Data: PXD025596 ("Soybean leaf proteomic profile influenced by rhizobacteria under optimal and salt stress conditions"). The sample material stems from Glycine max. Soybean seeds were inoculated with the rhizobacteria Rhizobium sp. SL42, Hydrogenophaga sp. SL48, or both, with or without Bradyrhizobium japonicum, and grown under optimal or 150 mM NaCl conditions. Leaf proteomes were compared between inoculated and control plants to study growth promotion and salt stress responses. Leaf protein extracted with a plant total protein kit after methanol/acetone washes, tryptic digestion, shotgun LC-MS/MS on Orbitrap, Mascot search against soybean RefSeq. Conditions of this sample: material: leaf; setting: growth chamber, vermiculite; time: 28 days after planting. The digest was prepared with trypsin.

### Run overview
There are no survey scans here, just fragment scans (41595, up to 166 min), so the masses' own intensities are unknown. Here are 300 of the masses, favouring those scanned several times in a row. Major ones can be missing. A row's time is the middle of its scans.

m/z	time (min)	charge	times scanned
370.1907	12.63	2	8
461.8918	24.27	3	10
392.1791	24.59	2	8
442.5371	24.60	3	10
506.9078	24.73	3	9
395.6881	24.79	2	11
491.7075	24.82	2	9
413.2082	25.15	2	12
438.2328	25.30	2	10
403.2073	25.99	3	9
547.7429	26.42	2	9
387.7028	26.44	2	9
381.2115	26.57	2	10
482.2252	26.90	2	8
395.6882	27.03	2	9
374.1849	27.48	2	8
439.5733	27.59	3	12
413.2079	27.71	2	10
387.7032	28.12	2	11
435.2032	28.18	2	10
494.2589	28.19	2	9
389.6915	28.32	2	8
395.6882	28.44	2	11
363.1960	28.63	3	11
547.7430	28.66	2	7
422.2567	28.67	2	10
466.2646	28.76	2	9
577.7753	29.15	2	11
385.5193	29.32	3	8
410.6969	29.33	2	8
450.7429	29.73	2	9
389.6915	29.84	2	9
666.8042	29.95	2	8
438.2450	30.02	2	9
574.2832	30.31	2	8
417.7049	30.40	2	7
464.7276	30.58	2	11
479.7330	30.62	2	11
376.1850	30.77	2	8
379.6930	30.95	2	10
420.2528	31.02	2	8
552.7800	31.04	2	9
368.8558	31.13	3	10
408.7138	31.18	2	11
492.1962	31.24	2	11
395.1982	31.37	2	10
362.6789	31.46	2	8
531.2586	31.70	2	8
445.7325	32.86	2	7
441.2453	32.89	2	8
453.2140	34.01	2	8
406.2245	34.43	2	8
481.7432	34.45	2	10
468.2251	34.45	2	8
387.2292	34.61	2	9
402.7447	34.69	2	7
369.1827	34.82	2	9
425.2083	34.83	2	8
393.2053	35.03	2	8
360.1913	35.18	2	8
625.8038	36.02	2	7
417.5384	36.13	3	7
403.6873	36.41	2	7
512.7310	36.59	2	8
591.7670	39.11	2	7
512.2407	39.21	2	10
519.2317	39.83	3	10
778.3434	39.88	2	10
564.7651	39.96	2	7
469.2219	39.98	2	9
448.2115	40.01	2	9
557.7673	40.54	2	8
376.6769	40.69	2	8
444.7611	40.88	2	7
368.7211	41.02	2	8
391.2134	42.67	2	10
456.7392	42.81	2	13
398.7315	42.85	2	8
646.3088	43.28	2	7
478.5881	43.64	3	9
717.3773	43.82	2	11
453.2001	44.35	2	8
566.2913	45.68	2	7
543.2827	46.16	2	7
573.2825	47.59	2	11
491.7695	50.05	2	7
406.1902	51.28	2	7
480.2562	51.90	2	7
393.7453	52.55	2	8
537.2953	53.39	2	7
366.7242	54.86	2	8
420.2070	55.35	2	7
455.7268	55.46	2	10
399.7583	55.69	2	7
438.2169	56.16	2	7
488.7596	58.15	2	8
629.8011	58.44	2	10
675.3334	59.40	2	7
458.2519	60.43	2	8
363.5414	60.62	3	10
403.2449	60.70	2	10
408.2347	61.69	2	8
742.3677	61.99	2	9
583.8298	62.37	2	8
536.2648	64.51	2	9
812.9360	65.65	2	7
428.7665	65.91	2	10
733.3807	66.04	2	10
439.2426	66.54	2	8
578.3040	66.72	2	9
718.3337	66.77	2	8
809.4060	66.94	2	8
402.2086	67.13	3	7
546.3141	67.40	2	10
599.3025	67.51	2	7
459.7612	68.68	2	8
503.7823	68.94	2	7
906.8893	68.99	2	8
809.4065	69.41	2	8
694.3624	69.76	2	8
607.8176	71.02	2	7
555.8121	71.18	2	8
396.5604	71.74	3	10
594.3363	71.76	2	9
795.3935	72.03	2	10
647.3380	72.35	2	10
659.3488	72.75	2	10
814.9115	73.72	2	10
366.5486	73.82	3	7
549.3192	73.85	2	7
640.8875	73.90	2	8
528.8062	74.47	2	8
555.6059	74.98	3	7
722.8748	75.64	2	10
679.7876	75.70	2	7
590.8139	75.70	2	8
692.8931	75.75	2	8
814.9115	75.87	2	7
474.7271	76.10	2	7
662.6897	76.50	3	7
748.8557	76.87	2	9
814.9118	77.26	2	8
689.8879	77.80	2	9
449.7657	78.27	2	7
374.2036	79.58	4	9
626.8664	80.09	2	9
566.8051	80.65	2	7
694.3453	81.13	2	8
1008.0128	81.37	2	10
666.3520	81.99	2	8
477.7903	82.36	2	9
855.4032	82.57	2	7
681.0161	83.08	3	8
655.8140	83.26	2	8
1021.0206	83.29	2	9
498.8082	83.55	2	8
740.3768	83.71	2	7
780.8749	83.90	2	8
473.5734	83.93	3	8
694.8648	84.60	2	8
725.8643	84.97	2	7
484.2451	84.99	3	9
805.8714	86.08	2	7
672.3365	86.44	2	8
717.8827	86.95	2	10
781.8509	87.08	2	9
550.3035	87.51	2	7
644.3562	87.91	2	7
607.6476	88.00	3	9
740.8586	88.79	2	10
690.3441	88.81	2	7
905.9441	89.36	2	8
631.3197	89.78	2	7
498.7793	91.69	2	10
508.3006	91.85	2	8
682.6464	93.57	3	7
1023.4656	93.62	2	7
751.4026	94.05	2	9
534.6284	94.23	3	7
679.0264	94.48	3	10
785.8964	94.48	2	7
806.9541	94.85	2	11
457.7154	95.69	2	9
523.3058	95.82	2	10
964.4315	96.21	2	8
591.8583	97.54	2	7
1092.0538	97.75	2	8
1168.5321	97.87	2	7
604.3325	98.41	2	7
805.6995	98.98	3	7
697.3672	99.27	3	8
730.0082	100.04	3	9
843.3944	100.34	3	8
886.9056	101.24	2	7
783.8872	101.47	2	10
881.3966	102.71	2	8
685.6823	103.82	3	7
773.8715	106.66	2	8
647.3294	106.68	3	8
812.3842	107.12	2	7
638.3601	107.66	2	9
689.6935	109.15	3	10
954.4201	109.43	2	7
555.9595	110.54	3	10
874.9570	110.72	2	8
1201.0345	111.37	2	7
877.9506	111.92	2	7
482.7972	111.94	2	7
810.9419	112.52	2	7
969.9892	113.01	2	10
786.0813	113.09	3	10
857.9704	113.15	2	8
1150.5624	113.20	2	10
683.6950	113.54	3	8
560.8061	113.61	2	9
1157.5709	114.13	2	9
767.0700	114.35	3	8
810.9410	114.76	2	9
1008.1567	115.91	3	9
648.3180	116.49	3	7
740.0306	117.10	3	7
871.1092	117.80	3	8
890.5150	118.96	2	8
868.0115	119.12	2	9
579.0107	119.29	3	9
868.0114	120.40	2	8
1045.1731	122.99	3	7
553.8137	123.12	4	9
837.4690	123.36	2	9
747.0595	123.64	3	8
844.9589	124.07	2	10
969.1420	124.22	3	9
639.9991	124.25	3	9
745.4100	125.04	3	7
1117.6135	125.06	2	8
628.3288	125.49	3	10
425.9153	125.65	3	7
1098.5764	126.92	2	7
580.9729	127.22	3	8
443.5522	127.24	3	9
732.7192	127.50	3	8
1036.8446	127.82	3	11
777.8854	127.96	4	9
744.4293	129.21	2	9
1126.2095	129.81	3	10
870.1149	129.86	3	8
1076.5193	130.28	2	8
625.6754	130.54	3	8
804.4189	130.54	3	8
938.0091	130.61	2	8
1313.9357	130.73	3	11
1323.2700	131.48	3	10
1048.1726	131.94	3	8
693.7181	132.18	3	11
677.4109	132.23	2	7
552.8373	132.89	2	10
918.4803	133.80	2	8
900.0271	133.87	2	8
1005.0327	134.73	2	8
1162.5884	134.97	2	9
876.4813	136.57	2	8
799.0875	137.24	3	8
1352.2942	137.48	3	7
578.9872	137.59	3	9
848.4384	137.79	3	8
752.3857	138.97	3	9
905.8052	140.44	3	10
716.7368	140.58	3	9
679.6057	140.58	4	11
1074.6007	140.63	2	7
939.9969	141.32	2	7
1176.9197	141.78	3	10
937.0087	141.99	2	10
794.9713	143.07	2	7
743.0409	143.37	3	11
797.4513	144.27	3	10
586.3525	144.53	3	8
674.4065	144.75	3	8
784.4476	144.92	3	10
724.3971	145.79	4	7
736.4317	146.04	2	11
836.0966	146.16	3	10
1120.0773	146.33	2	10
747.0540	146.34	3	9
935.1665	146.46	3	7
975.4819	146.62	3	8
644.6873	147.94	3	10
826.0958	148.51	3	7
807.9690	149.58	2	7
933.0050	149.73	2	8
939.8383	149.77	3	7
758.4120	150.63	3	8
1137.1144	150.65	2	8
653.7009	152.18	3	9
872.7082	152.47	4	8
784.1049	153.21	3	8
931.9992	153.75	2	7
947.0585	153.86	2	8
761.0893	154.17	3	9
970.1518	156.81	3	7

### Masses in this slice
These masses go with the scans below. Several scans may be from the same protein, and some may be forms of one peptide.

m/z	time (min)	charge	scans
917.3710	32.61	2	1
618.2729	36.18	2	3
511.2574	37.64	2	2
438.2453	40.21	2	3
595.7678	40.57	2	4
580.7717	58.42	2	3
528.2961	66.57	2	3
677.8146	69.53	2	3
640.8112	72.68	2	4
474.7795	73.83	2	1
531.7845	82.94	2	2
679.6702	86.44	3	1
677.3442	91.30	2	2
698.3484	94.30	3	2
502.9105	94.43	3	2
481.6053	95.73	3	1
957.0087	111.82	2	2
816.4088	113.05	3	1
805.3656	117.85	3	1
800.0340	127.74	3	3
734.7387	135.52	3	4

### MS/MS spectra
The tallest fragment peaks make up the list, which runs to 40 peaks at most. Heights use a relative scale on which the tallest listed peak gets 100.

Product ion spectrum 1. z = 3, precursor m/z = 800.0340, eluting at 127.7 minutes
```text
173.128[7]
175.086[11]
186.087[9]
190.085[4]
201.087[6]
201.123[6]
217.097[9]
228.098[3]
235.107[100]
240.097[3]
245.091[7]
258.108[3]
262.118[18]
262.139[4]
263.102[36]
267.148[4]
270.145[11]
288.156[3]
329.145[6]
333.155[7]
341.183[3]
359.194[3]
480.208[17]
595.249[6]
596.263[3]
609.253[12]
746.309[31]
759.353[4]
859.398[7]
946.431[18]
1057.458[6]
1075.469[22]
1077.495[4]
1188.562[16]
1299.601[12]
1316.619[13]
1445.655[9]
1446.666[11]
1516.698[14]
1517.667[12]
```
Interpreted peaks: 262.14 y2+ | 480.21 y4+ | 609.25 y5+ | 746.31 y6+ | 859.40 y7+ | 946.43 y8+ | 1075.47 y9+ | 1188.56 y10+ | 1316.62 y11+ | 1445.66 y12+ | 1516.70 y13+ | 263.10 b2+ | 595.25 b5+ | 1057.46 y9-H2O+ | 1299.60 y11-NH3+ | 245.09 b2-H2O+ | 235.11 a2+ | 173.13 int. SL-CO | 186.09 int. NA | 201.09 int. AE | 201.12 int. SL | 240.10 int. EQ-H2O | 258.11 int. EQ | 262.12 int. FN | 270.15 int. SSL-H2O | 288.16 int. SSL | 329.15 int. AEQ | 333.16 int. FNA | 359.19 int. ASSL | 1446.67 y12+ isotope
Putative peptide: DFFNASSLAEQLESIHESMDK [99%]
From: CBM20 domain-containing protein (GLYMA_10G298000, A0A0R0I7Q2)

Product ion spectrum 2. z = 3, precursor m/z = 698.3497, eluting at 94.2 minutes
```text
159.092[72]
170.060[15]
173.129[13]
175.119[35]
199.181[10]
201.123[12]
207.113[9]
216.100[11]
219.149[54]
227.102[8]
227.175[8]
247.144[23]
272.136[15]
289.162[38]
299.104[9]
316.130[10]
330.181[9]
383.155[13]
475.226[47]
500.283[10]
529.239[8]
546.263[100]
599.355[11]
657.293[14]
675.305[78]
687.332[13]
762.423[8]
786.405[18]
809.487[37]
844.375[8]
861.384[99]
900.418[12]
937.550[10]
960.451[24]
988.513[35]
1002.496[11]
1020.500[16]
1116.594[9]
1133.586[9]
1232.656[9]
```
Interpreted peaks: 175.12 y1+ | 289.16 y2+ | 475.23 y4+ | 546.26 y5+ | 675.31 y6+ | 861.38 y7+ | 960.45 y8+ | 247.14 b2+ | 1020.50 b9+ | 1133.59 b10+ | 1232.66 b11+ | 272.14 y2-NH3+ | 529.24 y5-NH3+ | 657.29 y6-H2O+ | 330.18 b3-H2O+ | 1002.50 b9-H2O+ | 219.15 a2+ | 173.13 int. VT-CO | 201.12 int. VT | 316.13 int. WE | 500.28 int. TLVW | 159.09 immonium W
Putative peptide: FVTVNKDDTLVWEAGENR [99%]
From: CBM20 domain-containing protein (GLYMA_10G298000, A0A0R0I7Q2)

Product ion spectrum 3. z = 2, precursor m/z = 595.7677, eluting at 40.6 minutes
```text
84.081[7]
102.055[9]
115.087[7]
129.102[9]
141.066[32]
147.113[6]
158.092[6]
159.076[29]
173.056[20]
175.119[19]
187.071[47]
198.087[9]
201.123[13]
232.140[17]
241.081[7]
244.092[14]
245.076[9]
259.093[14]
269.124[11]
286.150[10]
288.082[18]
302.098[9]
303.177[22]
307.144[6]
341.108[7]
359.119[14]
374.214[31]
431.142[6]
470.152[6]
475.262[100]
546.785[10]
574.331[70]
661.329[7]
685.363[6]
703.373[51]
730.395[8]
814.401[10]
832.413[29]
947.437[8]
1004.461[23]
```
Interpreted peaks: 175.12 y1+ | 232.14 y2+ | 303.18 y3+ | 374.21 y4+ | 475.26 y5+ | 574.33 y6+ | 703.37 y7+ | 832.41 y8+ | 947.44 y9+ | 1004.46 y10+ | 187.07 b2+ | 244.09 b3+ | 359.12 b4+ | 158.09 y1-NH3+ | 286.15 y3-NH3+ | 685.36 y7-H2O+ | 814.40 y8-H2O+ | 341.11 b4-H2O+ | 470.15 b5-H2O+ | 159.08 a2+ | 173.06 int. DG | 201.12 int. VT | 241.08 int. EE-H2O | 245.08 int. DE | 259.09 int. EE | 288.08 int. DGD | 302.10 int. GDE | 431.14 int. GDEE | 102.06 immonium E
Putative peptide: ADGDEEVTAAGR [99%]
From: CBM20 domain-containing protein (GLYMA_10G298000, A0A0R0I7Q2)

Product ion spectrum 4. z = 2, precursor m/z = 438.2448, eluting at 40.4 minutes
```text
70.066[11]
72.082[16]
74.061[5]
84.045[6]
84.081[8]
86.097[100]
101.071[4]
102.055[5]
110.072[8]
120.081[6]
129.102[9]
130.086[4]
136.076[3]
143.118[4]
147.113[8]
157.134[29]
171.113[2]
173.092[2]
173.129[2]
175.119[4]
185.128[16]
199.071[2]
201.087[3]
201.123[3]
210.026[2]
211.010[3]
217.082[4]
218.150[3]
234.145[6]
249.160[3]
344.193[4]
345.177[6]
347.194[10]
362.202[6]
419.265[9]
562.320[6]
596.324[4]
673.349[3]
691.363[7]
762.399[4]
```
Interpreted peaks: 147.11 y1+ | 234.15 y2+ | 362.20 y3+ | 562.32 y5+ | 691.36 y6+ | 762.40 y7+ | 185.13 b2+ | 129.10 y1-H2O+ | 130.09 y1-NH3+ | 344.19 y3-H2O+ | 345.18 y3-NH3+ | 673.35 y6-H2O+ | 157.13 a2+ | 173.09 int. AE-CO | 173.13 int. SI-CO | 199.07 int. ES-H2O | 201.09 int. AE | 201.12 int. SI | 217.08 int. ES | 84.05 immonium E-H2O | 84.08 immonium K-NH3 | 86.10 immonium L/I | 101.07 immonium Q | 102.06 immonium E
Putative peptide: LAESIQSK [99%]
From: CBM20 domain-containing protein (GLYMA_10G298000, A0A0R0I7Q2)

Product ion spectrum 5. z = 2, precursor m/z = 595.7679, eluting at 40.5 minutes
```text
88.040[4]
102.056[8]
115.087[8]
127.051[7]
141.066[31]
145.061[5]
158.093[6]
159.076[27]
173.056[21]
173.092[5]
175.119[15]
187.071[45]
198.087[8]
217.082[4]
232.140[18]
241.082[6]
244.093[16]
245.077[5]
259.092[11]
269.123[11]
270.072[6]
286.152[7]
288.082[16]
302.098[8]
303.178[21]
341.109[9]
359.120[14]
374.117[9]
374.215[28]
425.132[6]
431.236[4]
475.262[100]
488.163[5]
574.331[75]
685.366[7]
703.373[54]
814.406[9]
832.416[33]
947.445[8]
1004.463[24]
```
Same precursor as scan 3 and at about the same time. The peaks in common include that scan's y3+, y4+, y5+, y6+, y7+, y8+, y9+ and y10+.
Interpreted peaks: 175.12 y1+ | 232.14 y2+ | 303.18 y3+ | 374.22 y4+ | 475.26 y5+ | 574.33 y6+ | 703.37 y7+ | 832.42 y8+ | 947.45 y9+ | 1004.46 y10+ | 187.07 b2+ | 244.09 b3+ | 359.12 b4+ | 488.16 b5+ | 158.09 y1-NH3+ | 286.15 y3-NH3+ | 685.37 y7-H2O+ | 814.41 y8-H2O+ | 341.11 b4-H2O+ | 159.08 a2+ | 145.06 int. DG-CO | 173.06 int. DG | 173.09 int. TA | 217.08 int. DE-CO | 241.08 int. EE-H2O | 245.08 int. DE | 259.09 int. EE | 288.08 int. DGD | 302.10 int. GDE | 374.12 int. DEE | 88.04 immonium D | 102.06 immonium E
Putative peptide: ADGDEEVTAAGR [99%]
From: CBM20 domain-containing protein (GLYMA_10G298000, A0A0R0I7Q2)

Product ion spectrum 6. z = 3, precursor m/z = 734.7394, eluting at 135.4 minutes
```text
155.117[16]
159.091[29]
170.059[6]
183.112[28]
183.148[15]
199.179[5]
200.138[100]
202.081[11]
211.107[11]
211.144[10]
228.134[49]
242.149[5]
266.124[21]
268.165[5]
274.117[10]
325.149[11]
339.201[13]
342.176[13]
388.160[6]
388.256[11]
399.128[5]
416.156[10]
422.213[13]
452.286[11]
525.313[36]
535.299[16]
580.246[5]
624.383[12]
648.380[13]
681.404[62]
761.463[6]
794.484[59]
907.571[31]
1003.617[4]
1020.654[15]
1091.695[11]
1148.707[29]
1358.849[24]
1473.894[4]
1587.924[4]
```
Interpreted peaks: 388.26 y3+ | 525.31 y4+ | 624.38 y5+ | 681.40 y6+ | 794.48 y7+ | 907.57 y8+ | 1020.65 y9+ | 1091.70 y10+ | 1148.71 y11+ | 1358.85 y13+ | 1587.92 y15+ | 228.13 b2+ | 342.18 b3+ | 211.11 b2-NH3+ | 325.15 b3-NH3+ | 200.14 a2+ | 183.15 int. PL-CO | 202.08 int. NS | 211.14 int. PL | 242.15 int. QL | 266.12 int. HQ | 268.17 int. PLG | 274.12 int. SW | 339.20 int. PLGA | 388.16 int. NSW | 416.16 int. WND | 422.21 int. GVHQ | 452.29 int. PLGAL | 159.09 immonium W
Putative peptide: NLNSWNDPLGALIIGVHQLK [99%]
From: CBM20 domain-containing protein (GLYMA_10G298000, A0A0R0I7Q2)

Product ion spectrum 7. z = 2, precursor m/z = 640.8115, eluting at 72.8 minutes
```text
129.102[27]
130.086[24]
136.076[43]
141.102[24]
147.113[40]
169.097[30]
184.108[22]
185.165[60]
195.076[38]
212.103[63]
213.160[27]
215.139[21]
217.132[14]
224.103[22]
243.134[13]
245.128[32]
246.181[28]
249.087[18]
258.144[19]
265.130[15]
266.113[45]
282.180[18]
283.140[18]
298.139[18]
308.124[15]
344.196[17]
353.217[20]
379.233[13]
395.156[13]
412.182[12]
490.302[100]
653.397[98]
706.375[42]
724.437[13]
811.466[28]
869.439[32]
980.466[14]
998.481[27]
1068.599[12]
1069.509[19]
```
Interpreted peaks: 147.11 y1+ | 246.18 y2+ | 490.30 y4+ | 706.38 y6+ | 869.44 y7+ | 998.48 y8+ | 1069.51 y9+ | 212.10 b2+ | 283.14 b3+ | 412.18 b4+ | 129.10 y1-H2O+ | 130.09 y1-NH3+ | 980.47 y8-H2O+ | 195.08 b2-NH3+ | 265.13 b3-H2O+ | 266.11 b3-NH3+ | 395.16 b4-NH3+ | 184.11 a2+ | 141.10 int. PA-CO | 169.10 int. PA | 217.13 int. PF-CO | 245.13 int. PF | 298.14 int. PAE | 344.20 int. PFV | 136.08 immonium Y
Putative peptide: NPAEYSEPFVK [99%]
From: CBM20 domain-containing protein (GLYMA_10G298000, A0A0R0I7Q2)
Likely interfering peptide: VISAVSAPPALQK, 2+, precursor 640.88. Ions: 213.16 b2+ | 653.40 y6+ | 724.44 y7+ | 811.47 y8+ | 1068.60 y11+

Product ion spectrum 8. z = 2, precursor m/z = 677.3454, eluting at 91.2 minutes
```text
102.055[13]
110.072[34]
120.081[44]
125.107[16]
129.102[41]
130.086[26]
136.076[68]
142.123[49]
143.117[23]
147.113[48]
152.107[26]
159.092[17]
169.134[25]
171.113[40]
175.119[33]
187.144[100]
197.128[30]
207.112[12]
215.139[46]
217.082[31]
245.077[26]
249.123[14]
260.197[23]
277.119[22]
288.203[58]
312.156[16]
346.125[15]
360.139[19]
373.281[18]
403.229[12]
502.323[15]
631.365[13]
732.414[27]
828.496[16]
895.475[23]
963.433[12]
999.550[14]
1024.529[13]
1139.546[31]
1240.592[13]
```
Interpreted peaks: 147.11 y1+ | 260.20 y2+ | 373.28 y3+ | 502.32 y4+ | 631.37 y5+ | 732.41 y6+ | 895.48 y7+ | 1024.53 y8+ | 1139.55 y9+ | 1240.59 y10+ | 215.14 b2+ | 129.10 y1-H2O+ | 130.09 y1-NH3+ | 197.13 b2-H2O+ | 312.16 b3-H2O+ | 187.14 a2+ | 217.08 int. TD | 245.08 int. DE | 346.13 int. TDE | 360.14 int. TEE | 102.06 immonium E | 136.08 immonium Y
Putative peptide: LTDEYTEELLK [99%]
From: CBM20 domain-containing protein (GLYMA_10G298000, A0A0R0I7Q2)

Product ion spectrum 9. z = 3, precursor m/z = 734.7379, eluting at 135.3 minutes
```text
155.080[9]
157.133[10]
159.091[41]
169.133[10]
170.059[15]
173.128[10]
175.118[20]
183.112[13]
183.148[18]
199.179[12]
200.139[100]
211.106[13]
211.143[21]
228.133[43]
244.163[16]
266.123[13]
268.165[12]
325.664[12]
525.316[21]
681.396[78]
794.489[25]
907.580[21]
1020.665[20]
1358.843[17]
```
The same precursor as scan 6 and at about the same time. Recurring here: that scan's b2+, y4+, y6+, y7+, y8+, y9+ and y13+.
Interpreted peaks: 525.32 y4+ | 681.40 y6+ | 794.49 y7+ | 907.58 y8+ | 1020.67 y9+ | 1358.84 y13+ | 228.13 b2+ | 211.11 b2-NH3+ | 200.14 a2+ | 183.15 int. PL-CO | 211.14 int. PL | 266.12 int. HQ | 268.17 int. PLG | 159.09 immonium W
Putative peptide: NLNSWNDPLGALIIGVHQLK [90%]
From: CBM20 domain-containing protein (GLYMA_10G298000, A0A0R0I7Q2)

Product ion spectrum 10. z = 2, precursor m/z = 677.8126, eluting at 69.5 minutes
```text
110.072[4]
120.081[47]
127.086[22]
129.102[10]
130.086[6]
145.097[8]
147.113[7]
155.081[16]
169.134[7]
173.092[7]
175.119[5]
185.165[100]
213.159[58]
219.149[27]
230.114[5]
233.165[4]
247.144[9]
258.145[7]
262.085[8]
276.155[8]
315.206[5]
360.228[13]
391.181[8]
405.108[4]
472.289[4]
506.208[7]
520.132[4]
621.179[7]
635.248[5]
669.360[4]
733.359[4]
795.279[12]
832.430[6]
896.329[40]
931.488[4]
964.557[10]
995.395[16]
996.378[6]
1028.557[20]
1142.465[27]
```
Interpreted peaks: 147.11 y1+ | 276.16 y2+ | 391.18 y3+ | 506.21 y4+ | 635.25 y5+ | 795.28 y6+ | 896.33 y7+ | 995.40 y8+ | 1142.47 y9+ | 213.16 b2+ | 360.23 b3+ | 129.10 y1-H2O+ | 130.09 y1-NH3+ | 258.15 y2-H2O+ | 185.17 a2+ | 219.15 int. FV-CO | 247.14 int. FV | 262.09 int. TC(cam) | 405.11 int. C(cam)ED | 520.13 int. C(cam)EDD | 120.08 immonium F
Putative peptide: VIFVTC(cam)EDDEK [99%]
From: CBM20 domain-containing protein (GLYMA_10G298000, A0A0R0I7Q2)

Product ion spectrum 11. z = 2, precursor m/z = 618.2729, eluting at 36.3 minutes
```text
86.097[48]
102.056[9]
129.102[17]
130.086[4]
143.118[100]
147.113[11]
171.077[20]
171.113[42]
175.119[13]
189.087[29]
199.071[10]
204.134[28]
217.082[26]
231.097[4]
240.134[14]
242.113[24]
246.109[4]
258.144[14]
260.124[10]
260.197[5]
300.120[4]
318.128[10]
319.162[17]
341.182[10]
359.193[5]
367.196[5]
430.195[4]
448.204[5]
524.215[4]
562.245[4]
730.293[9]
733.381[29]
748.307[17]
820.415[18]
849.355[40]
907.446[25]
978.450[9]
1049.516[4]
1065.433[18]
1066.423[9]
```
Interpreted peaks: 147.11 y1+ | 204.13 y2+ | 319.16 y3+ | 448.20 y4+ | 562.25 y5+ | 748.31 y7+ | 849.36 y8+ | 1065.43 y10+ | 171.11 b2+ | 258.14 b3+ | 129.10 y1-H2O+ | 130.09 y1-NH3+ | 430.20 y4-H2O+ | 730.29 y7-H2O+ | 524.22 y10-H2O++ | 240.13 b3-H2O+ | 143.12 a2+ | 189.09 int. SE-CO | 199.07 int. SE-H2O | 217.08 int. SE | 231.10 int. ET | 300.12 int. SET-H2O | 318.13 int. SET | 86.10 immonium L/I | 102.06 immonium E
Putative peptide: GLSETEGNEDGK [99%]
From: CBM20 domain-containing protein (GLYMA_10G298000, A0A0R0I7Q2)

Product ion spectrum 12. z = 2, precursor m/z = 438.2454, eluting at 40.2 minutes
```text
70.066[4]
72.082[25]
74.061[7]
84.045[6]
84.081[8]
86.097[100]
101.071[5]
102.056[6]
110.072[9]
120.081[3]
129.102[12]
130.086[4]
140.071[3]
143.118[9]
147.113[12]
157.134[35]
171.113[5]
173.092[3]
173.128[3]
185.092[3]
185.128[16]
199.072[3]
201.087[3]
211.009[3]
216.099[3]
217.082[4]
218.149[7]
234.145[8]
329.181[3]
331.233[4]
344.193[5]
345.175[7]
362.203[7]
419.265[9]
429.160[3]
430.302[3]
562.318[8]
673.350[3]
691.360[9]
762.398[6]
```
The same precursor as scan 4 and at about the same time. Recurring here: that scan's b2+, y1+, y2+, y3+, y5+, y6+ and y7+.
Interpreted peaks: 147.11 y1+ | 234.15 y2+ | 362.20 y3+ | 562.32 y5+ | 691.36 y6+ | 762.40 y7+ | 185.13 b2+ | 129.10 y1-H2O+ | 130.09 y1-NH3+ | 344.19 y3-H2O+ | 345.18 y3-NH3+ | 673.35 y6-H2O+ | 157.13 a2+ | 173.09 int. AE-CO | 199.07 int. ES-H2O | 201.09 int. AE | 216.10 int. QS | 217.08 int. ES | 329.18 int. SIQ | 84.05 immonium E-H2O | 84.08 immonium K-NH3 | 86.10 immonium L/I | 101.07 immonium Q | 102.06 immonium E
Putative peptide: LAESIQSK [99%]
From: CBM20 domain-containing protein (GLYMA_10G298000, A0A0R0I7Q2)

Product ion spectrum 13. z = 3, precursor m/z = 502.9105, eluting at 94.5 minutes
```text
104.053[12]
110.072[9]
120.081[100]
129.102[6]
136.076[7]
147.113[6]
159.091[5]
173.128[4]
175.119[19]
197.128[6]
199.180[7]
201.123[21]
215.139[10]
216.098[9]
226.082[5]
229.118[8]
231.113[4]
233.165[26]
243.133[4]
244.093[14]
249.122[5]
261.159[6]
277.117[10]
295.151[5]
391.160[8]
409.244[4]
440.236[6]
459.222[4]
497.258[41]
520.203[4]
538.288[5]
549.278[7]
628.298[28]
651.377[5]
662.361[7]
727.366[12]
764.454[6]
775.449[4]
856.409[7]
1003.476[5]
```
Interpreted peaks: 175.12 y1+ | 440.24 y4+ | 497.26 y5+ | 628.30 y6+ | 727.37 y7+ | 856.41 y8+ | 1003.48 y9+ | 261.16 b2+ | 295.15 y2-NH3+ | 233.17 a2+ | 201.12 int. EV-CO | 216.10 int. NE-CO | 226.08 int. NE-H2O | 229.12 int. EV | 244.09 int. NE | 249.12 int. EF-CO | 277.12 int. EF | 391.16 int. NEF | 520.20 int. NEFE | 104.05 immonium M | 110.07 immonium H | 120.08 immonium F
Putative peptide: FLNEFEVMGGAHR [99%]
From: CBM20 domain-containing protein (GLYMA_10G298000, A0A0R0I7Q2)

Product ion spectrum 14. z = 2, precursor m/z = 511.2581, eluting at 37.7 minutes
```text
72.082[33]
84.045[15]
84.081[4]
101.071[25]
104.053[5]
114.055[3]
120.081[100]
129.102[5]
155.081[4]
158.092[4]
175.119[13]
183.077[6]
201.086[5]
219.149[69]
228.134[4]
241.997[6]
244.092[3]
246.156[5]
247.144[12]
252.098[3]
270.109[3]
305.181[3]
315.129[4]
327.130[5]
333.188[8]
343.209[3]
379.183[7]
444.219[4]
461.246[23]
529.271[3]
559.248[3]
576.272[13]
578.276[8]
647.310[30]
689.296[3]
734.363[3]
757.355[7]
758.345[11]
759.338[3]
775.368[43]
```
Interpreted peaks: 175.12 y1+ | 246.16 y2+ | 333.19 y3+ | 461.25 y4+ | 576.27 y5+ | 647.31 y6+ | 775.37 y7+ | 247.14 b2+ | 158.09 y1-NH3+ | 444.22 y4-NH3+ | 559.25 y5-NH3+ | 757.36 y7-H2O+ | 379.18 y7-H2O++ | 758.35 b7-H2O+ | 219.15 a2+ | 228.13 int. VQ | 244.09 int. DQ | 315.13 int. QAD | 72.08 immonium V | 84.05 immonium Q-NH3 | 101.07 immonium Q | 120.08 immonium F
Putative peptide: FVQADQSAR [99%]
From: CBM20 domain-containing protein (GLYMA_10G298000, A0A0R0I7Q2)

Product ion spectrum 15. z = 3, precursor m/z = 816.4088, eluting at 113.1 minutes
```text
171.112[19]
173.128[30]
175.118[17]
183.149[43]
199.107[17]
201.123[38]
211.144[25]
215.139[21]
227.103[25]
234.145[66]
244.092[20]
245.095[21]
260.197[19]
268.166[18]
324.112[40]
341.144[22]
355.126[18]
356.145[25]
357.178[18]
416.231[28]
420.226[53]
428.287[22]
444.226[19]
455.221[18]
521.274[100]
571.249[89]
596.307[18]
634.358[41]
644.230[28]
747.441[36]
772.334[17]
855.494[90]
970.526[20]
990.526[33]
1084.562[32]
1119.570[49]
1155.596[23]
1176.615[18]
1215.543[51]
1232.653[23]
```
Interpreted peaks: 234.15 y2+ | 420.23 y3+ | 521.27 y4+ | 634.36 y5+ | 747.44 y6+ | 990.53 y8+ | 1119.57 y9+ | 1232.65 y10+ | 201.12 b2+ | 444.23 b4+ | 1215.54 b11+ | 173.13 a2+ | 416.23 a4+ | 199.11 int. PE-CO | 215.14 int. IT | 227.10 int. PE | 244.09 int. EN | 356.15 int. PEE | 357.18 int. IEN
Putative peptide: LSGWKPEEC(cam)GAIENELITWSK [99%]
From: CBM20 domain-containing protein (GLYMA_10G298000, A0A0R0I7Q2)

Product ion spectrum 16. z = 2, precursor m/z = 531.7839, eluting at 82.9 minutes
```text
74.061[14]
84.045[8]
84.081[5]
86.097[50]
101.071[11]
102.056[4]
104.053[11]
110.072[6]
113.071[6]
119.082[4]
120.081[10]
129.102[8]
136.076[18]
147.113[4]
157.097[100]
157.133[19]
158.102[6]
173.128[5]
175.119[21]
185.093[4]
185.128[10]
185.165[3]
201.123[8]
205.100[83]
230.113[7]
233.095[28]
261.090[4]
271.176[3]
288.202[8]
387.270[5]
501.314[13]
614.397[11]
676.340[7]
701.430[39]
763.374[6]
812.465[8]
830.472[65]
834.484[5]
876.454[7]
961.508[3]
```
Interpreted peaks: 175.12 y1+ | 288.20 y2+ | 387.27 y3+ | 501.31 y4+ | 614.40 y5+ | 701.43 y6+ | 830.47 y7+ | 961.51 y8+ | 233.10 b2+ | 271.18 y2-NH3+ | 812.47 y7-H2O+ | 74.06 a1+ | 205.10 a2+ | 173.13 int. SL-CO | 201.12 int. SL | 261.09 int. ME | 84.05 immonium E-H2O | 86.10 immonium L/I | 102.06 immonium E | 104.05 immonium M
Putative peptide: TMESLNVLR [99%]
From: CBM20 domain-containing protein (GLYMA_10G298000, A0A0R0I7Q2)

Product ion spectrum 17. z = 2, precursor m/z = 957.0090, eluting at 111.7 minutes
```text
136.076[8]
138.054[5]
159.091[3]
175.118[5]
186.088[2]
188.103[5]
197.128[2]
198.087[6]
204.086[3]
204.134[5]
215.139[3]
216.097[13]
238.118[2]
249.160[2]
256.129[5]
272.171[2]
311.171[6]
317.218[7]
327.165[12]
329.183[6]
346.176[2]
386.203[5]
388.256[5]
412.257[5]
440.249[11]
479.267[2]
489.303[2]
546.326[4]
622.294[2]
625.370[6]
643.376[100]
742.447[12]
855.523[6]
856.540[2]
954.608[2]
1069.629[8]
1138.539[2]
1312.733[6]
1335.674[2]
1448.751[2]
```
Interpreted peaks: 204.13 y2+ | 317.22 y3+ | 388.26 y4+ | 489.30 y5+ | 546.33 y6+ | 643.38 y7+ | 742.45 y8+ | 855.52 y9+ | 954.61 y10+ | 1069.63 y11+ | 1312.73 y13+ | 216.10 b2+ | 329.18 b3+ | 386.20 b4+ | 625.37 y7-H2O+ | 198.09 b2-H2O+ | 311.17 b3-H2O+ | 188.10 a2+ | 186.09 int. QG | 197.13 int. VP | 215.14 int. TL | 238.12 int. PGT-H2O | 256.13 int. PGT | 327.17 int. PGTA | 440.25 int. PGTAL | 159.09 immonium W
Putative peptide: NTLGSQGWDVLVPGTALGK [99%]
From: CBM20 domain-containing protein (GLYMA_10G298000, A0A0R0I7Q2)

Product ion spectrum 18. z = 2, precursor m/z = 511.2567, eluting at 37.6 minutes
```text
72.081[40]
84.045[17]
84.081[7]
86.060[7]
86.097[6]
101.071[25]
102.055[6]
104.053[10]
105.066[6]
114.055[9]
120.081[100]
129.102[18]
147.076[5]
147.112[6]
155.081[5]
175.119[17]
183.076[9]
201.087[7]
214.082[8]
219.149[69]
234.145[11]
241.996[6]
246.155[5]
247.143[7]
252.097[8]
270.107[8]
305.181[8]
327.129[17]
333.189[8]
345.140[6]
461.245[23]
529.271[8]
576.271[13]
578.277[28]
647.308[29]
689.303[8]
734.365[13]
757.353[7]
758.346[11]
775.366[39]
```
The same precursor as scan 14 and at about the same time. The peaks in common include that scan's b2+, y1+, y2+, y3+, y4+, y5+, y6+ and y7+.
Interpreted peaks: 175.12 y1+ | 246.16 y2+ | 333.19 y3+ | 461.25 y4+ | 576.27 y5+ | 647.31 y6+ | 775.37 y7+ | 247.14 b2+ | 757.35 y7-H2O+ | 758.35 b7-H2O+ | 219.15 a2+ | 72.08 immonium V | 84.05 immonium Q-NH3 | 101.07 immonium Q | 120.08 immonium F
Putative peptide: FVQADQSAR [99%]
From: CBM20 domain-containing protein (GLYMA_10G298000, A0A0R0I7Q2)

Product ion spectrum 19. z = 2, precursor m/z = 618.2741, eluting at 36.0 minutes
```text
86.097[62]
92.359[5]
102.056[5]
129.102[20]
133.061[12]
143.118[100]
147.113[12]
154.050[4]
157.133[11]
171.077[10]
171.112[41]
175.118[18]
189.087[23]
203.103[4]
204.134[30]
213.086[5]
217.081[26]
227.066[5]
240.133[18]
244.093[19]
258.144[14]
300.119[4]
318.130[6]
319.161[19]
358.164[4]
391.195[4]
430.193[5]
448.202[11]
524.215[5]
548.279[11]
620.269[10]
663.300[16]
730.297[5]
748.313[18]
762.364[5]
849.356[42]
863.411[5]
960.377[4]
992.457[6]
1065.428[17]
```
Same precursor as scan 11 and at about the same time. Shared peaks include that scan's b3+, y1+, y2+, y3+, y4+, y7+, y8+ and y10+.
Interpreted peaks: 147.11 y1+ | 204.13 y2+ | 319.16 y3+ | 448.20 y4+ | 748.31 y7+ | 849.36 y8+ | 1065.43 y10+ | 171.11 b2+ | 258.14 b3+ | 129.10 y1-H2O+ | 430.19 y4-H2O+ | 730.30 y7-H2O+ | 524.22 y10-H2O++ | 240.13 b3-H2O+ | 143.12 a2+ | 189.09 int. SE-CO | 217.08 int. SE | 244.09 int. NE | 300.12 int. SET-H2O | 318.13 int. SET | 86.10 immonium L/I | 102.06 immonium E
Putative peptide: GLSETEGNEDGK [99%]
From: CBM20 domain-containing protein (GLYMA_10G298000, A0A0R0I7Q2)

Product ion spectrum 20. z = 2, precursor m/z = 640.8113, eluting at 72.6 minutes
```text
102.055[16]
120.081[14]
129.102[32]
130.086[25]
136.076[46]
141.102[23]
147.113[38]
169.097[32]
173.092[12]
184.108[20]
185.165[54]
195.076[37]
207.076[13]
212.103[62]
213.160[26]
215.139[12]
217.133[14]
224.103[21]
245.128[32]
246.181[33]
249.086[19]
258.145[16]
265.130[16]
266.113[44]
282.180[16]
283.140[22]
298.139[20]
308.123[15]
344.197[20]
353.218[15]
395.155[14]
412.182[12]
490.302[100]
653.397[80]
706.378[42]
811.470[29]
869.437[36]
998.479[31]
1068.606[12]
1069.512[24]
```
The same precursor as scan 7 and at about the same time. The peaks in common include that scan's b4+, y1+, y2+, y4+, y6+, y7+, y8+ and y9+.
Interpreted peaks: 147.11 y1+ | 246.18 y2+ | 490.30 y4+ | 706.38 y6+ | 869.44 y7+ | 998.48 y8+ | 1069.51 y9+ | 212.10 b2+ | 283.14 b3+ | 412.18 b4+ | 129.10 y1-H2O+ | 130.09 y1-NH3+ | 195.08 b2-NH3+ | 265.13 b3-H2O+ | 266.11 b3-NH3+ | 395.16 b4-NH3+ | 184.11 a2+ | 141.10 int. PA-CO | 169.10 int. PA | 217.13 int. PF-CO | 245.13 int. PF | 298.14 int. PAE | 344.20 int. PFV | 102.06 immonium E | 120.08 immonium F | 136.08 immonium Y
Putative peptide: NPAEYSEPFVK [99%]
From: CBM20 domain-containing protein (GLYMA_10G298000, A0A0R0I7Q2)

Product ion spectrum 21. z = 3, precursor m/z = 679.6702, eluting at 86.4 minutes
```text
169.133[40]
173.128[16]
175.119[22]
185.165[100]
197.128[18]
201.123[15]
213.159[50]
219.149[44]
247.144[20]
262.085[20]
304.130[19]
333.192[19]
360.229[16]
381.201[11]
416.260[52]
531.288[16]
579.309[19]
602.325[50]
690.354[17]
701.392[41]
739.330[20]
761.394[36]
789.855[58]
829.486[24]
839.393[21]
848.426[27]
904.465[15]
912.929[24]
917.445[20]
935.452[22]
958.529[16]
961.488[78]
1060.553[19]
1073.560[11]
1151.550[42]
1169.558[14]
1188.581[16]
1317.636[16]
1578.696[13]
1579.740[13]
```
Relative to scan 10, the neutral mass is about 682.38 Da heavier. Shared peaks include that scan's b2+ and b3+. Shifted by that mass: that scan's y1+ to 829.49 (y7+ here), y2+ to 958.53 (y8+ here), y3+ to 1073.56 (y9+ here), y4+ to 1188.58 (y10+ here), y5+ to 1317.64 (y11+ here).
Interpreted peaks: 175.12 y1+ | 416.26 y3+ | 531.29 y4+ | 602.33 y5+ | 701.39 y6+ | 829.49 y7+ | 958.53 y8+ | 1073.56 y9+ | 1188.58 y10+ | 1317.64 y11+ | 739.33 y12++ | 1578.70 y13+ | 789.86 y13++ | 839.39 y14++ | 912.93 y15++ | 213.16 b2+ | 360.23 b3+ | 185.17 a2+ | 173.13 int. VT-CO | 201.12 int. VT | 219.15 int. FV-CO | 247.14 int. FV | 262.09 int. TC(cam)
Putative peptide: VIFVTC(cam)EDDEKVADIQR [99%]
From: CBM20 domain-containing protein (GLYMA_10G298000, A0A0R0I7Q2)
Likely interfering peptide: RFVESAASSFSVA, 2+, precursor 679.34. Ions: 690.35 b6+ | 761.39 b7+ | 848.43 b8+ | 935.45 b9+ | 1169.56 b11+

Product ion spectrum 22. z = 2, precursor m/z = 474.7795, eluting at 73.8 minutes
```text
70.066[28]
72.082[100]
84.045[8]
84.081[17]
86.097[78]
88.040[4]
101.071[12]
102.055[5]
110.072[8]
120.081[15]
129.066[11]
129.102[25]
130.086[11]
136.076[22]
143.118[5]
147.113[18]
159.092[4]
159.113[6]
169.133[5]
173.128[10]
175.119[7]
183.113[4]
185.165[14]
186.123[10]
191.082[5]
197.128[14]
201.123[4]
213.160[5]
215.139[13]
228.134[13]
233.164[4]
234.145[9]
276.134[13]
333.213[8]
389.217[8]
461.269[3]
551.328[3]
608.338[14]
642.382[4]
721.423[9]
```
Interpreted peaks: 147.11 y1+ | 234.15 y2+ | 333.21 y3+ | 461.27 y4+ | 608.34 y5+ | 721.42 y6+ | 129.07 b2+ | 228.13 b3+ | 129.10 y1-H2O+ | 130.09 y1-NH3+ | 101.07 a2+ | 185.17 int. VI-CO | 213.16 int. VI | 276.13 int. FQ | 389.22 int. IFQ | 72.08 immonium V | 84.05 immonium Q-NH3 | 84.08 immonium K-NH3 | 86.10 immonium L/I | 120.08 immonium F
Putative peptide: AGVIFQVSK [99%]
From: CBM20 domain-containing protein (GLYMA_10G298000, A0A0R0I7Q2)

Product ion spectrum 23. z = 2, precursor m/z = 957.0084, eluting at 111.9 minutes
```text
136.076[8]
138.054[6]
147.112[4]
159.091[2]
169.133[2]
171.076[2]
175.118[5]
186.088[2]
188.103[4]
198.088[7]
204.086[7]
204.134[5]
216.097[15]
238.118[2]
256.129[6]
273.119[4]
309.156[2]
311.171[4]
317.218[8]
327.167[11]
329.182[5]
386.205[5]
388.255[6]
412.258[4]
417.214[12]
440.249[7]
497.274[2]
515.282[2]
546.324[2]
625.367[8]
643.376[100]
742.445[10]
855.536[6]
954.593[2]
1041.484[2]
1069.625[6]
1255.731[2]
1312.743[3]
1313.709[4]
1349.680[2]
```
Same precursor as scan 17 and at about the same time. Shared peaks include that scan's y3+, y4+, y6+, y7+, y8+, y9+, y10+ and y11+.
Interpreted peaks: 147.11 y1+ | 204.13 y2+ | 317.22 y3+ | 388.26 y4+ | 546.32 y6+ | 643.38 y7+ | 742.45 y8+ | 855.54 y9+ | 954.59 y10+ | 1069.63 y11+ | 216.10 b2+ | 329.18 b3+ | 386.21 b4+ | 625.37 y7-H2O+ | 198.09 b2-H2O+ | 311.17 b3-H2O+ | 1349.68 b13-H2O+ | 188.10 a2+ | 186.09 int. QG | 238.12 int. PGT-H2O | 256.13 int. PGT | 273.12 int. GSQ | 327.17 int. PGTA | 440.25 int. PGTAL | 497.27 int. PGTALG | 159.09 immonium W
Putative peptide: NTLGSQGWDVLVPGTALGK [99%]
From: CBM20 domain-containing protein (GLYMA_10G298000, A0A0R0I7Q2)

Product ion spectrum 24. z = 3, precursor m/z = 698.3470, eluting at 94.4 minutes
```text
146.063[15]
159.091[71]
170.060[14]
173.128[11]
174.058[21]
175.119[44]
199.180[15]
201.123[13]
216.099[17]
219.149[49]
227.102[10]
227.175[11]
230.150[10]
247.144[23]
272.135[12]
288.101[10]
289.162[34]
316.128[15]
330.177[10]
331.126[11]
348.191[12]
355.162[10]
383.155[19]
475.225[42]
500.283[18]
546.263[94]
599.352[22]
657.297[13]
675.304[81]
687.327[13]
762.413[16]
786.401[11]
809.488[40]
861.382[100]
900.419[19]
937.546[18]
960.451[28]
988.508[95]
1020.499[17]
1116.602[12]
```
Same precursor as scan 2 and at about the same time. Recurring here: scan 2's b9+, y1+, y2+, y4+, y5+, y6+, y7+ and y8+.
Interpreted peaks: 175.12 y1+ | 289.16 y2+ | 475.23 y4+ | 546.26 y5+ | 675.30 y6+ | 861.38 y7+ | 960.45 y8+ | 247.14 b2+ | 348.19 b3+ | 1020.50 b9+ | 272.14 y2-NH3+ | 657.30 y6-H2O+ | 330.18 b3-H2O+ | 219.15 a2+ | 173.13 int. VT-CO | 201.12 int. VT | 316.13 int. WE | 500.28 int. TLVW | 159.09 immonium W
Putative peptide: FVTVNKDDTLVWEAGENR [99%]
From: CBM20 domain-containing protein (GLYMA_10G298000, A0A0R0I7Q2)

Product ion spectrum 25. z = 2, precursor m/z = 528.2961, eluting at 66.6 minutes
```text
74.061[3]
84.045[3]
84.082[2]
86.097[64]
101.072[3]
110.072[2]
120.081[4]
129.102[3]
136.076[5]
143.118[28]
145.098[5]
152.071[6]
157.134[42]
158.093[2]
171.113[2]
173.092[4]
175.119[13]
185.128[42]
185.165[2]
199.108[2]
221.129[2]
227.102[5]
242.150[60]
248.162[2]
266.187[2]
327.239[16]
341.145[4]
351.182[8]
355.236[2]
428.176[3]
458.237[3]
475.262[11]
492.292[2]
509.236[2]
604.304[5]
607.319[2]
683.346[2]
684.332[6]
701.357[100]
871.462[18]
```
Interpreted peaks: 175.12 y1+ | 475.26 y4+ | 604.30 y5+ | 701.36 y6+ | 351.18 y6++ | 871.46 y8+ | 185.13 b2+ | 242.15 b3+ | 355.24 b4+ | 158.09 y1-NH3+ | 458.24 y4-NH3+ | 683.35 y6-H2O+ | 684.33 y6-NH3+ | 157.13 a2+ | 327.24 a4+ | 143.12 int. LG-CO | 171.11 int. LG | 199.11 int. PE-CO | 227.10 int. PE | 341.15 int. PEN | 428.18 int. PENS | 84.05 immonium E-H2O | 86.10 immonium L/I
Putative peptide: ALGIPENSVR [99%]
From: CBM20 domain-containing protein (GLYMA_10G298000, A0A0R0I7Q2)

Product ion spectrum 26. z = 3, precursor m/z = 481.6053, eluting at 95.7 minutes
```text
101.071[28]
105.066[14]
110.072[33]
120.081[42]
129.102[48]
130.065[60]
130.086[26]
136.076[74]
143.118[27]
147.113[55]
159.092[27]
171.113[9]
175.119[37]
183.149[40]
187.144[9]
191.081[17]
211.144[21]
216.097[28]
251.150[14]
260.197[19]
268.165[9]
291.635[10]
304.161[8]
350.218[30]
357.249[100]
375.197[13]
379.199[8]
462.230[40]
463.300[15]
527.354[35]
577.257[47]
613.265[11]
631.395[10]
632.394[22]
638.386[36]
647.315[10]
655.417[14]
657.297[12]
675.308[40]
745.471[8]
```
Interpreted peaks: 147.11 y1+ | 260.20 y2+ | 357.25 y3+ | 527.35 y5+ | 655.42 y6+ | 675.31 b6+ | 129.10 y1-H2O+ | 130.09 y1-NH3+ | 638.39 y6-NH3+ | 657.30 b6-H2O+ | 647.32 a6+ | 268.17 int. GLP | 101.07 immonium Q | 159.09 immonium W
Putative peptide: KWDTSGLQGLPLK [99%]
From: CBM20 domain-containing protein (GLYMA_10G298000, A0A0R0I7Q2)
Likely interfering peptide: LVHLWTLDSAER, 3+, precursor 480.59. Ions: 175.12 y1+ | 304.16 y2+ | 350.22 b3+ | 375.20 y3+ | 462.23 y4+ | 463.30 b4+ | 577.26 y5+

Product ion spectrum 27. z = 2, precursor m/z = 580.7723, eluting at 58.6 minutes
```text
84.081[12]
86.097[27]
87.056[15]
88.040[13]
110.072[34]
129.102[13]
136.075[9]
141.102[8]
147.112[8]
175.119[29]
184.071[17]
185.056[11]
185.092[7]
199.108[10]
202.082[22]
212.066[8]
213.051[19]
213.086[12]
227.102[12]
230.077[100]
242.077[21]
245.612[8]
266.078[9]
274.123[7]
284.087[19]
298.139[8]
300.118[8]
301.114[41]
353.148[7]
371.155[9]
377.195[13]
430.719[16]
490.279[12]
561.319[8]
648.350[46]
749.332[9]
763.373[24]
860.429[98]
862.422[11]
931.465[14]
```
Interpreted peaks: 175.12 y1+ | 377.20 y3+ | 490.28 y4+ | 561.32 y5+ | 648.35 y6+ | 763.37 y7+ | 860.43 y8+ | 430.72 y8++ | 931.47 y9+ | 230.08 b2+ | 301.11 b3+ | 212.07 b2-H2O+ | 213.05 b2-NH3+ | 284.09 b3-NH3+ | 87.06 a1+ | 202.08 a2+ | 185.09 int. PD-CO | 213.09 int. PD | 300.12 int. PDS | 371.16 int. APDS | 86.10 immonium L/I | 88.04 immonium D
Putative peptide: NDAPDSAIAMR [99%]
From: CBM20 domain-containing protein (GLYMA_10G298000, A0A0R0I7Q2)

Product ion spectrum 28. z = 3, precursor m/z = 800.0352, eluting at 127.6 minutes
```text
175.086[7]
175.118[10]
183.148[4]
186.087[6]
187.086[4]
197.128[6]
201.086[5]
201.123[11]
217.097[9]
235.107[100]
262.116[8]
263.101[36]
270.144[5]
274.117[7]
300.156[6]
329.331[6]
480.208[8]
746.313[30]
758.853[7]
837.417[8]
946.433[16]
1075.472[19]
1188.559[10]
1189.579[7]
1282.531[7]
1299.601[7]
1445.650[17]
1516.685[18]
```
The same precursor as scan 1 and at about the same time. Shared peaks include scan 1's b2+, y4+, y6+, y8+, y9+, y10+, y12+ and y13+.
Interpreted peaks: 480.21 y4+ | 746.31 y6+ | 946.43 y8+ | 1075.47 y9+ | 1188.56 y10+ | 1445.65 y12+ | 1516.69 y13+ | 758.85 y13++ | 263.10 b2+ | 1299.60 y11-NH3+ | 235.11 a2+ | 186.09 int. NA | 201.09 int. AE | 201.12 int. SL | 262.12 int. FN
Putative peptide: DFFNASSLAEQLESIHESMDK [90%]
From: CBM20 domain-containing protein (GLYMA_10G298000, A0A0R0I7Q2)

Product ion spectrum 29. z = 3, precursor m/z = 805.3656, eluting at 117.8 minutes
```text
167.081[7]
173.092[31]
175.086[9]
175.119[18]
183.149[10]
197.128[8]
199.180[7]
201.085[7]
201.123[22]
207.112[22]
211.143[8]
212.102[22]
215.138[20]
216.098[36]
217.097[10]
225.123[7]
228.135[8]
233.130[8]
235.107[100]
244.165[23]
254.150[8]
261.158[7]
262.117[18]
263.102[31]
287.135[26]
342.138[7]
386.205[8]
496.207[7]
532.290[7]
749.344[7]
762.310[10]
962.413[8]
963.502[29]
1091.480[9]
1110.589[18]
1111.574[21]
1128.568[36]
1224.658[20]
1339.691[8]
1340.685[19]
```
Against scan 28, this peptide measures about 15.99 Da heavier. Recurring here: that scan's b2+. Shifted by that mass: that scan's y4+ to 496.21, y6+ to 762.31, y8+ to 962.41, y9+ to 1091.48.
Interpreted peaks: 496.21 y4+ | 762.31 y6+ | 962.41 y8+ | 1091.48 y9+ | 263.10 b2+ | 235.11 a2+
Putative peptide: DFFNASSLAEQLESIHESM(ox)DK [90%]
From: CBM20 domain-containing protein (GLYMA_10G298000, A0A0R0I7Q2)

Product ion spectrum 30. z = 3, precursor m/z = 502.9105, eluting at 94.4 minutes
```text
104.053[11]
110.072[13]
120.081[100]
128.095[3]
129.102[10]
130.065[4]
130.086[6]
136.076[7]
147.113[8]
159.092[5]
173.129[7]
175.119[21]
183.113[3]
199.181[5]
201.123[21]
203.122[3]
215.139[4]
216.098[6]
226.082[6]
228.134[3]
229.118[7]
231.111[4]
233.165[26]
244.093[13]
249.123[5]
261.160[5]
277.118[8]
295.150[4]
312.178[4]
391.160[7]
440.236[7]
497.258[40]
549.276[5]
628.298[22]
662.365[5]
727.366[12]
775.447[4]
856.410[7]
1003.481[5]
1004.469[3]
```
The same precursor as scan 13 and at about the same time. Recurring here: that scan's b2+, y1+, y4+, y5+, y6+, y7+, y8+ and y9+.
Interpreted peaks: 175.12 y1+ | 312.18 y2+ | 440.24 y4+ | 497.26 y5+ | 628.30 y6+ | 727.37 y7+ | 856.41 y8+ | 1003.48 y9+ | 261.16 b2+ | 295.15 y2-NH3+ | 233.17 a2+ | 201.12 int. EV-CO | 216.10 int. NE-CO | 226.08 int. NE-H2O | 228.13 int. LN | 229.12 int. EV | 244.09 int. NE | 249.12 int. EF-CO | 277.12 int. EF | 391.16 int. NEF | 104.05 immonium M | 110.07 immonium H | 120.08 immonium F
Putative peptide: FLNEFEVMGGAHR [99%]
From: CBM20 domain-containing protein (GLYMA_10G298000, A0A0R0I7Q2)

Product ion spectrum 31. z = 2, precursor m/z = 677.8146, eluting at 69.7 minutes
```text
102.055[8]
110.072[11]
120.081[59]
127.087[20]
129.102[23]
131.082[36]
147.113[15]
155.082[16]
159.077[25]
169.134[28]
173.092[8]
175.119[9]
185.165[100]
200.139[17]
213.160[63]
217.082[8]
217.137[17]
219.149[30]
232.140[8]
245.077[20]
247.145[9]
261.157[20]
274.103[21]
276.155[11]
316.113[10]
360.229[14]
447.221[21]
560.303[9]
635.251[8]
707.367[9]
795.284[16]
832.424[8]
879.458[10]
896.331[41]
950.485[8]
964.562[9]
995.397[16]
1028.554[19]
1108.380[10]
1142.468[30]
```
The same precursor as scan 10 and at about the same time. Recurring here: scan 10's b3+, y1+, y2+, y5+, y6+, y7+, y8+ and y9+.
Interpreted peaks: 147.11 y1+ | 276.16 y2+ | 635.25 y5+ | 795.28 y6+ | 896.33 y7+ | 995.40 y8+ | 1142.47 y9+ | 213.16 b2+ | 360.23 b3+ | 129.10 y1-H2O+ | 185.17 a2+ | 217.08 int. ED-CO | 219.15 int. FV-CO | 245.08 int. ED | 247.15 int. FV | 102.06 immonium E | 120.08 immonium F
Putative peptide: VIFVTC(cam)EDDEK [99%]
From: CBM20 domain-containing protein (GLYMA_10G298000, A0A0R0I7Q2)
Likely interfering peptide: SADEATAFIGENK, 2+, precursor 676.82. Ions: 159.08 b2+ | 261.16 y2+ | 274.10 b3+ | 447.22 y4+ | 560.30 y5+ | 879.46 y8+

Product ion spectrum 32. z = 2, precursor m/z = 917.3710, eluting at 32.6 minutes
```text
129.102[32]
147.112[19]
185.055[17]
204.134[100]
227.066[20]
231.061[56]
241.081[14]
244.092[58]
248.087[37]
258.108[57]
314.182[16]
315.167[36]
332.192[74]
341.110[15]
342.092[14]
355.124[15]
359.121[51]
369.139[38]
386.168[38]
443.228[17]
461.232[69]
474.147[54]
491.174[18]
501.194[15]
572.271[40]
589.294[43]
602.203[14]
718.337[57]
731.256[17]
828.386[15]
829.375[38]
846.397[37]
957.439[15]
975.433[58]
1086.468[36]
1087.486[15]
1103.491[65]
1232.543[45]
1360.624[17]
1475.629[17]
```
Interpreted peaks: 147.11 y1+ | 204.13 y2+ | 332.19 y3+ | 461.23 y4+ | 589.29 y5+ | 718.34 y6+ | 846.40 y7+ | 975.43 y8+ | 1103.49 y9+ | 1232.54 y10+ | 1360.62 y11+ | 1475.63 y12+ | 231.06 b2+ | 359.12 b3+ | 474.15 b4+ | 602.20 b5+ | 731.26 b6+ | 129.10 y1-H2O+ | 314.18 y3-H2O+ | 315.17 y3-NH3+ | 443.23 y4-H2O+ | 572.27 y5-NH3+ | 828.39 y7-H2O+ | 829.38 y7-NH3+ | 957.44 y8-H2O+ | 1086.47 y9-NH3+ | 341.11 b3-H2O+ | 342.09 b3-NH3+ | 244.09 int. DQ | 258.11 int. QE | 386.17 int. QEQ | 501.19 int. QDQE
Putative peptide: DDQDQEQEQEQEQGK [99%]
From: CBM20 domain-containing protein (GLYMA_10G298000, A0A0R0I7Q2)

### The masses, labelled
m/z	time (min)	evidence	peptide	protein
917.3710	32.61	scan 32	DDQDQEQEQEQEQGK	CBM20 domain-containing protein (A0A0R0I7Q2)
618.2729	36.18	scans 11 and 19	GLSETEGNEDGK	CBM20 domain-containing protein (A0A0R0I7Q2)
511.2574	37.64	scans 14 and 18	FVQADQSAR	CBM20 domain-containing protein (A0A0R0I7Q2)
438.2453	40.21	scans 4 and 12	LAESIQSK	CBM20 domain-containing protein (A0A0R0I7Q2)
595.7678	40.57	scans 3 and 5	ADGDEEVTAAGR	CBM20 domain-containing protein (A0A0R0I7Q2)
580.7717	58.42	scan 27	NDAPDSAIAMR	CBM20 domain-containing protein (A0A0R0I7Q2)
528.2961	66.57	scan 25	ALGIPENSVR	CBM20 domain-containing protein (A0A0R0I7Q2)
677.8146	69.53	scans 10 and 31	VIFVTC(cam)EDDEK	CBM20 domain-containing protein (A0A0R0I7Q2)
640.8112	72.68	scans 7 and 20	NPAEYSEPFVK	CBM20 domain-containing protein (A0A0R0I7Q2)
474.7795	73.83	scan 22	AGVIFQVSK	CBM20 domain-containing protein (A0A0R0I7Q2)
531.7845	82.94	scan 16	TMESLNVLR	CBM20 domain-containing protein (A0A0R0I7Q2)
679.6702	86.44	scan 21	VIFVTC(cam)EDDEKVADIQR	CBM20 domain-containing protein (A0A0R0I7Q2)
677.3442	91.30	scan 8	LTDEYTEELLK	CBM20 domain-containing protein (A0A0R0I7Q2)
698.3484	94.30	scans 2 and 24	FVTVNKDDTLVWEAGENR	CBM20 domain-containing protein (A0A0R0I7Q2)
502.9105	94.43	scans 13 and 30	FLNEFEVMGGAHR	CBM20 domain-containing protein (A0A0R0I7Q2)
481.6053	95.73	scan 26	KWDTSGLQGLPLK	CBM20 domain-containing protein (A0A0R0I7Q2)
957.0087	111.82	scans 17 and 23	NTLGSQGWDVLVPGTALGK	CBM20 domain-containing protein (A0A0R0I7Q2)
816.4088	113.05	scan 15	LSGWKPEEC(cam)GAIENELITWSK	CBM20 domain-containing protein (A0A0R0I7Q2)
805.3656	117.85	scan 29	DFFNASSLAEQLESIHESM(ox)DK	CBM20 domain-containing protein (A0A0R0I7Q2)
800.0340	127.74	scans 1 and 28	DFFNASSLAEQLESIHESMDK	CBM20 domain-containing protein (A0A0R0I7Q2)
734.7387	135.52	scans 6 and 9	NLNSWNDPLGALIIGVHQLK	CBM20 domain-containing protein (A0A0R0I7Q2)

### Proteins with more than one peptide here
- Scans 1, 2, 3, 4, 5, 6, 7, 8, 9, 10, 11, 12, 13, 14, 15, 16, 17, 18, 19, 20, 21, 22, 23, 24, 25, 26, 27, 28, 29, 30, 31 and 32: 20 peptides of CBM20 domain-containing protein (GLYMA_10G298000, A0A0R0I7Q2). These scans cover residues 65-79, 147-164, 240-261, 404-414, 425-445, 481-489, 502-512, 533-594, 596-607, 624-634, 646-655, 664-672, 683-701, 728-739 and 760-776 of its 1157 residues.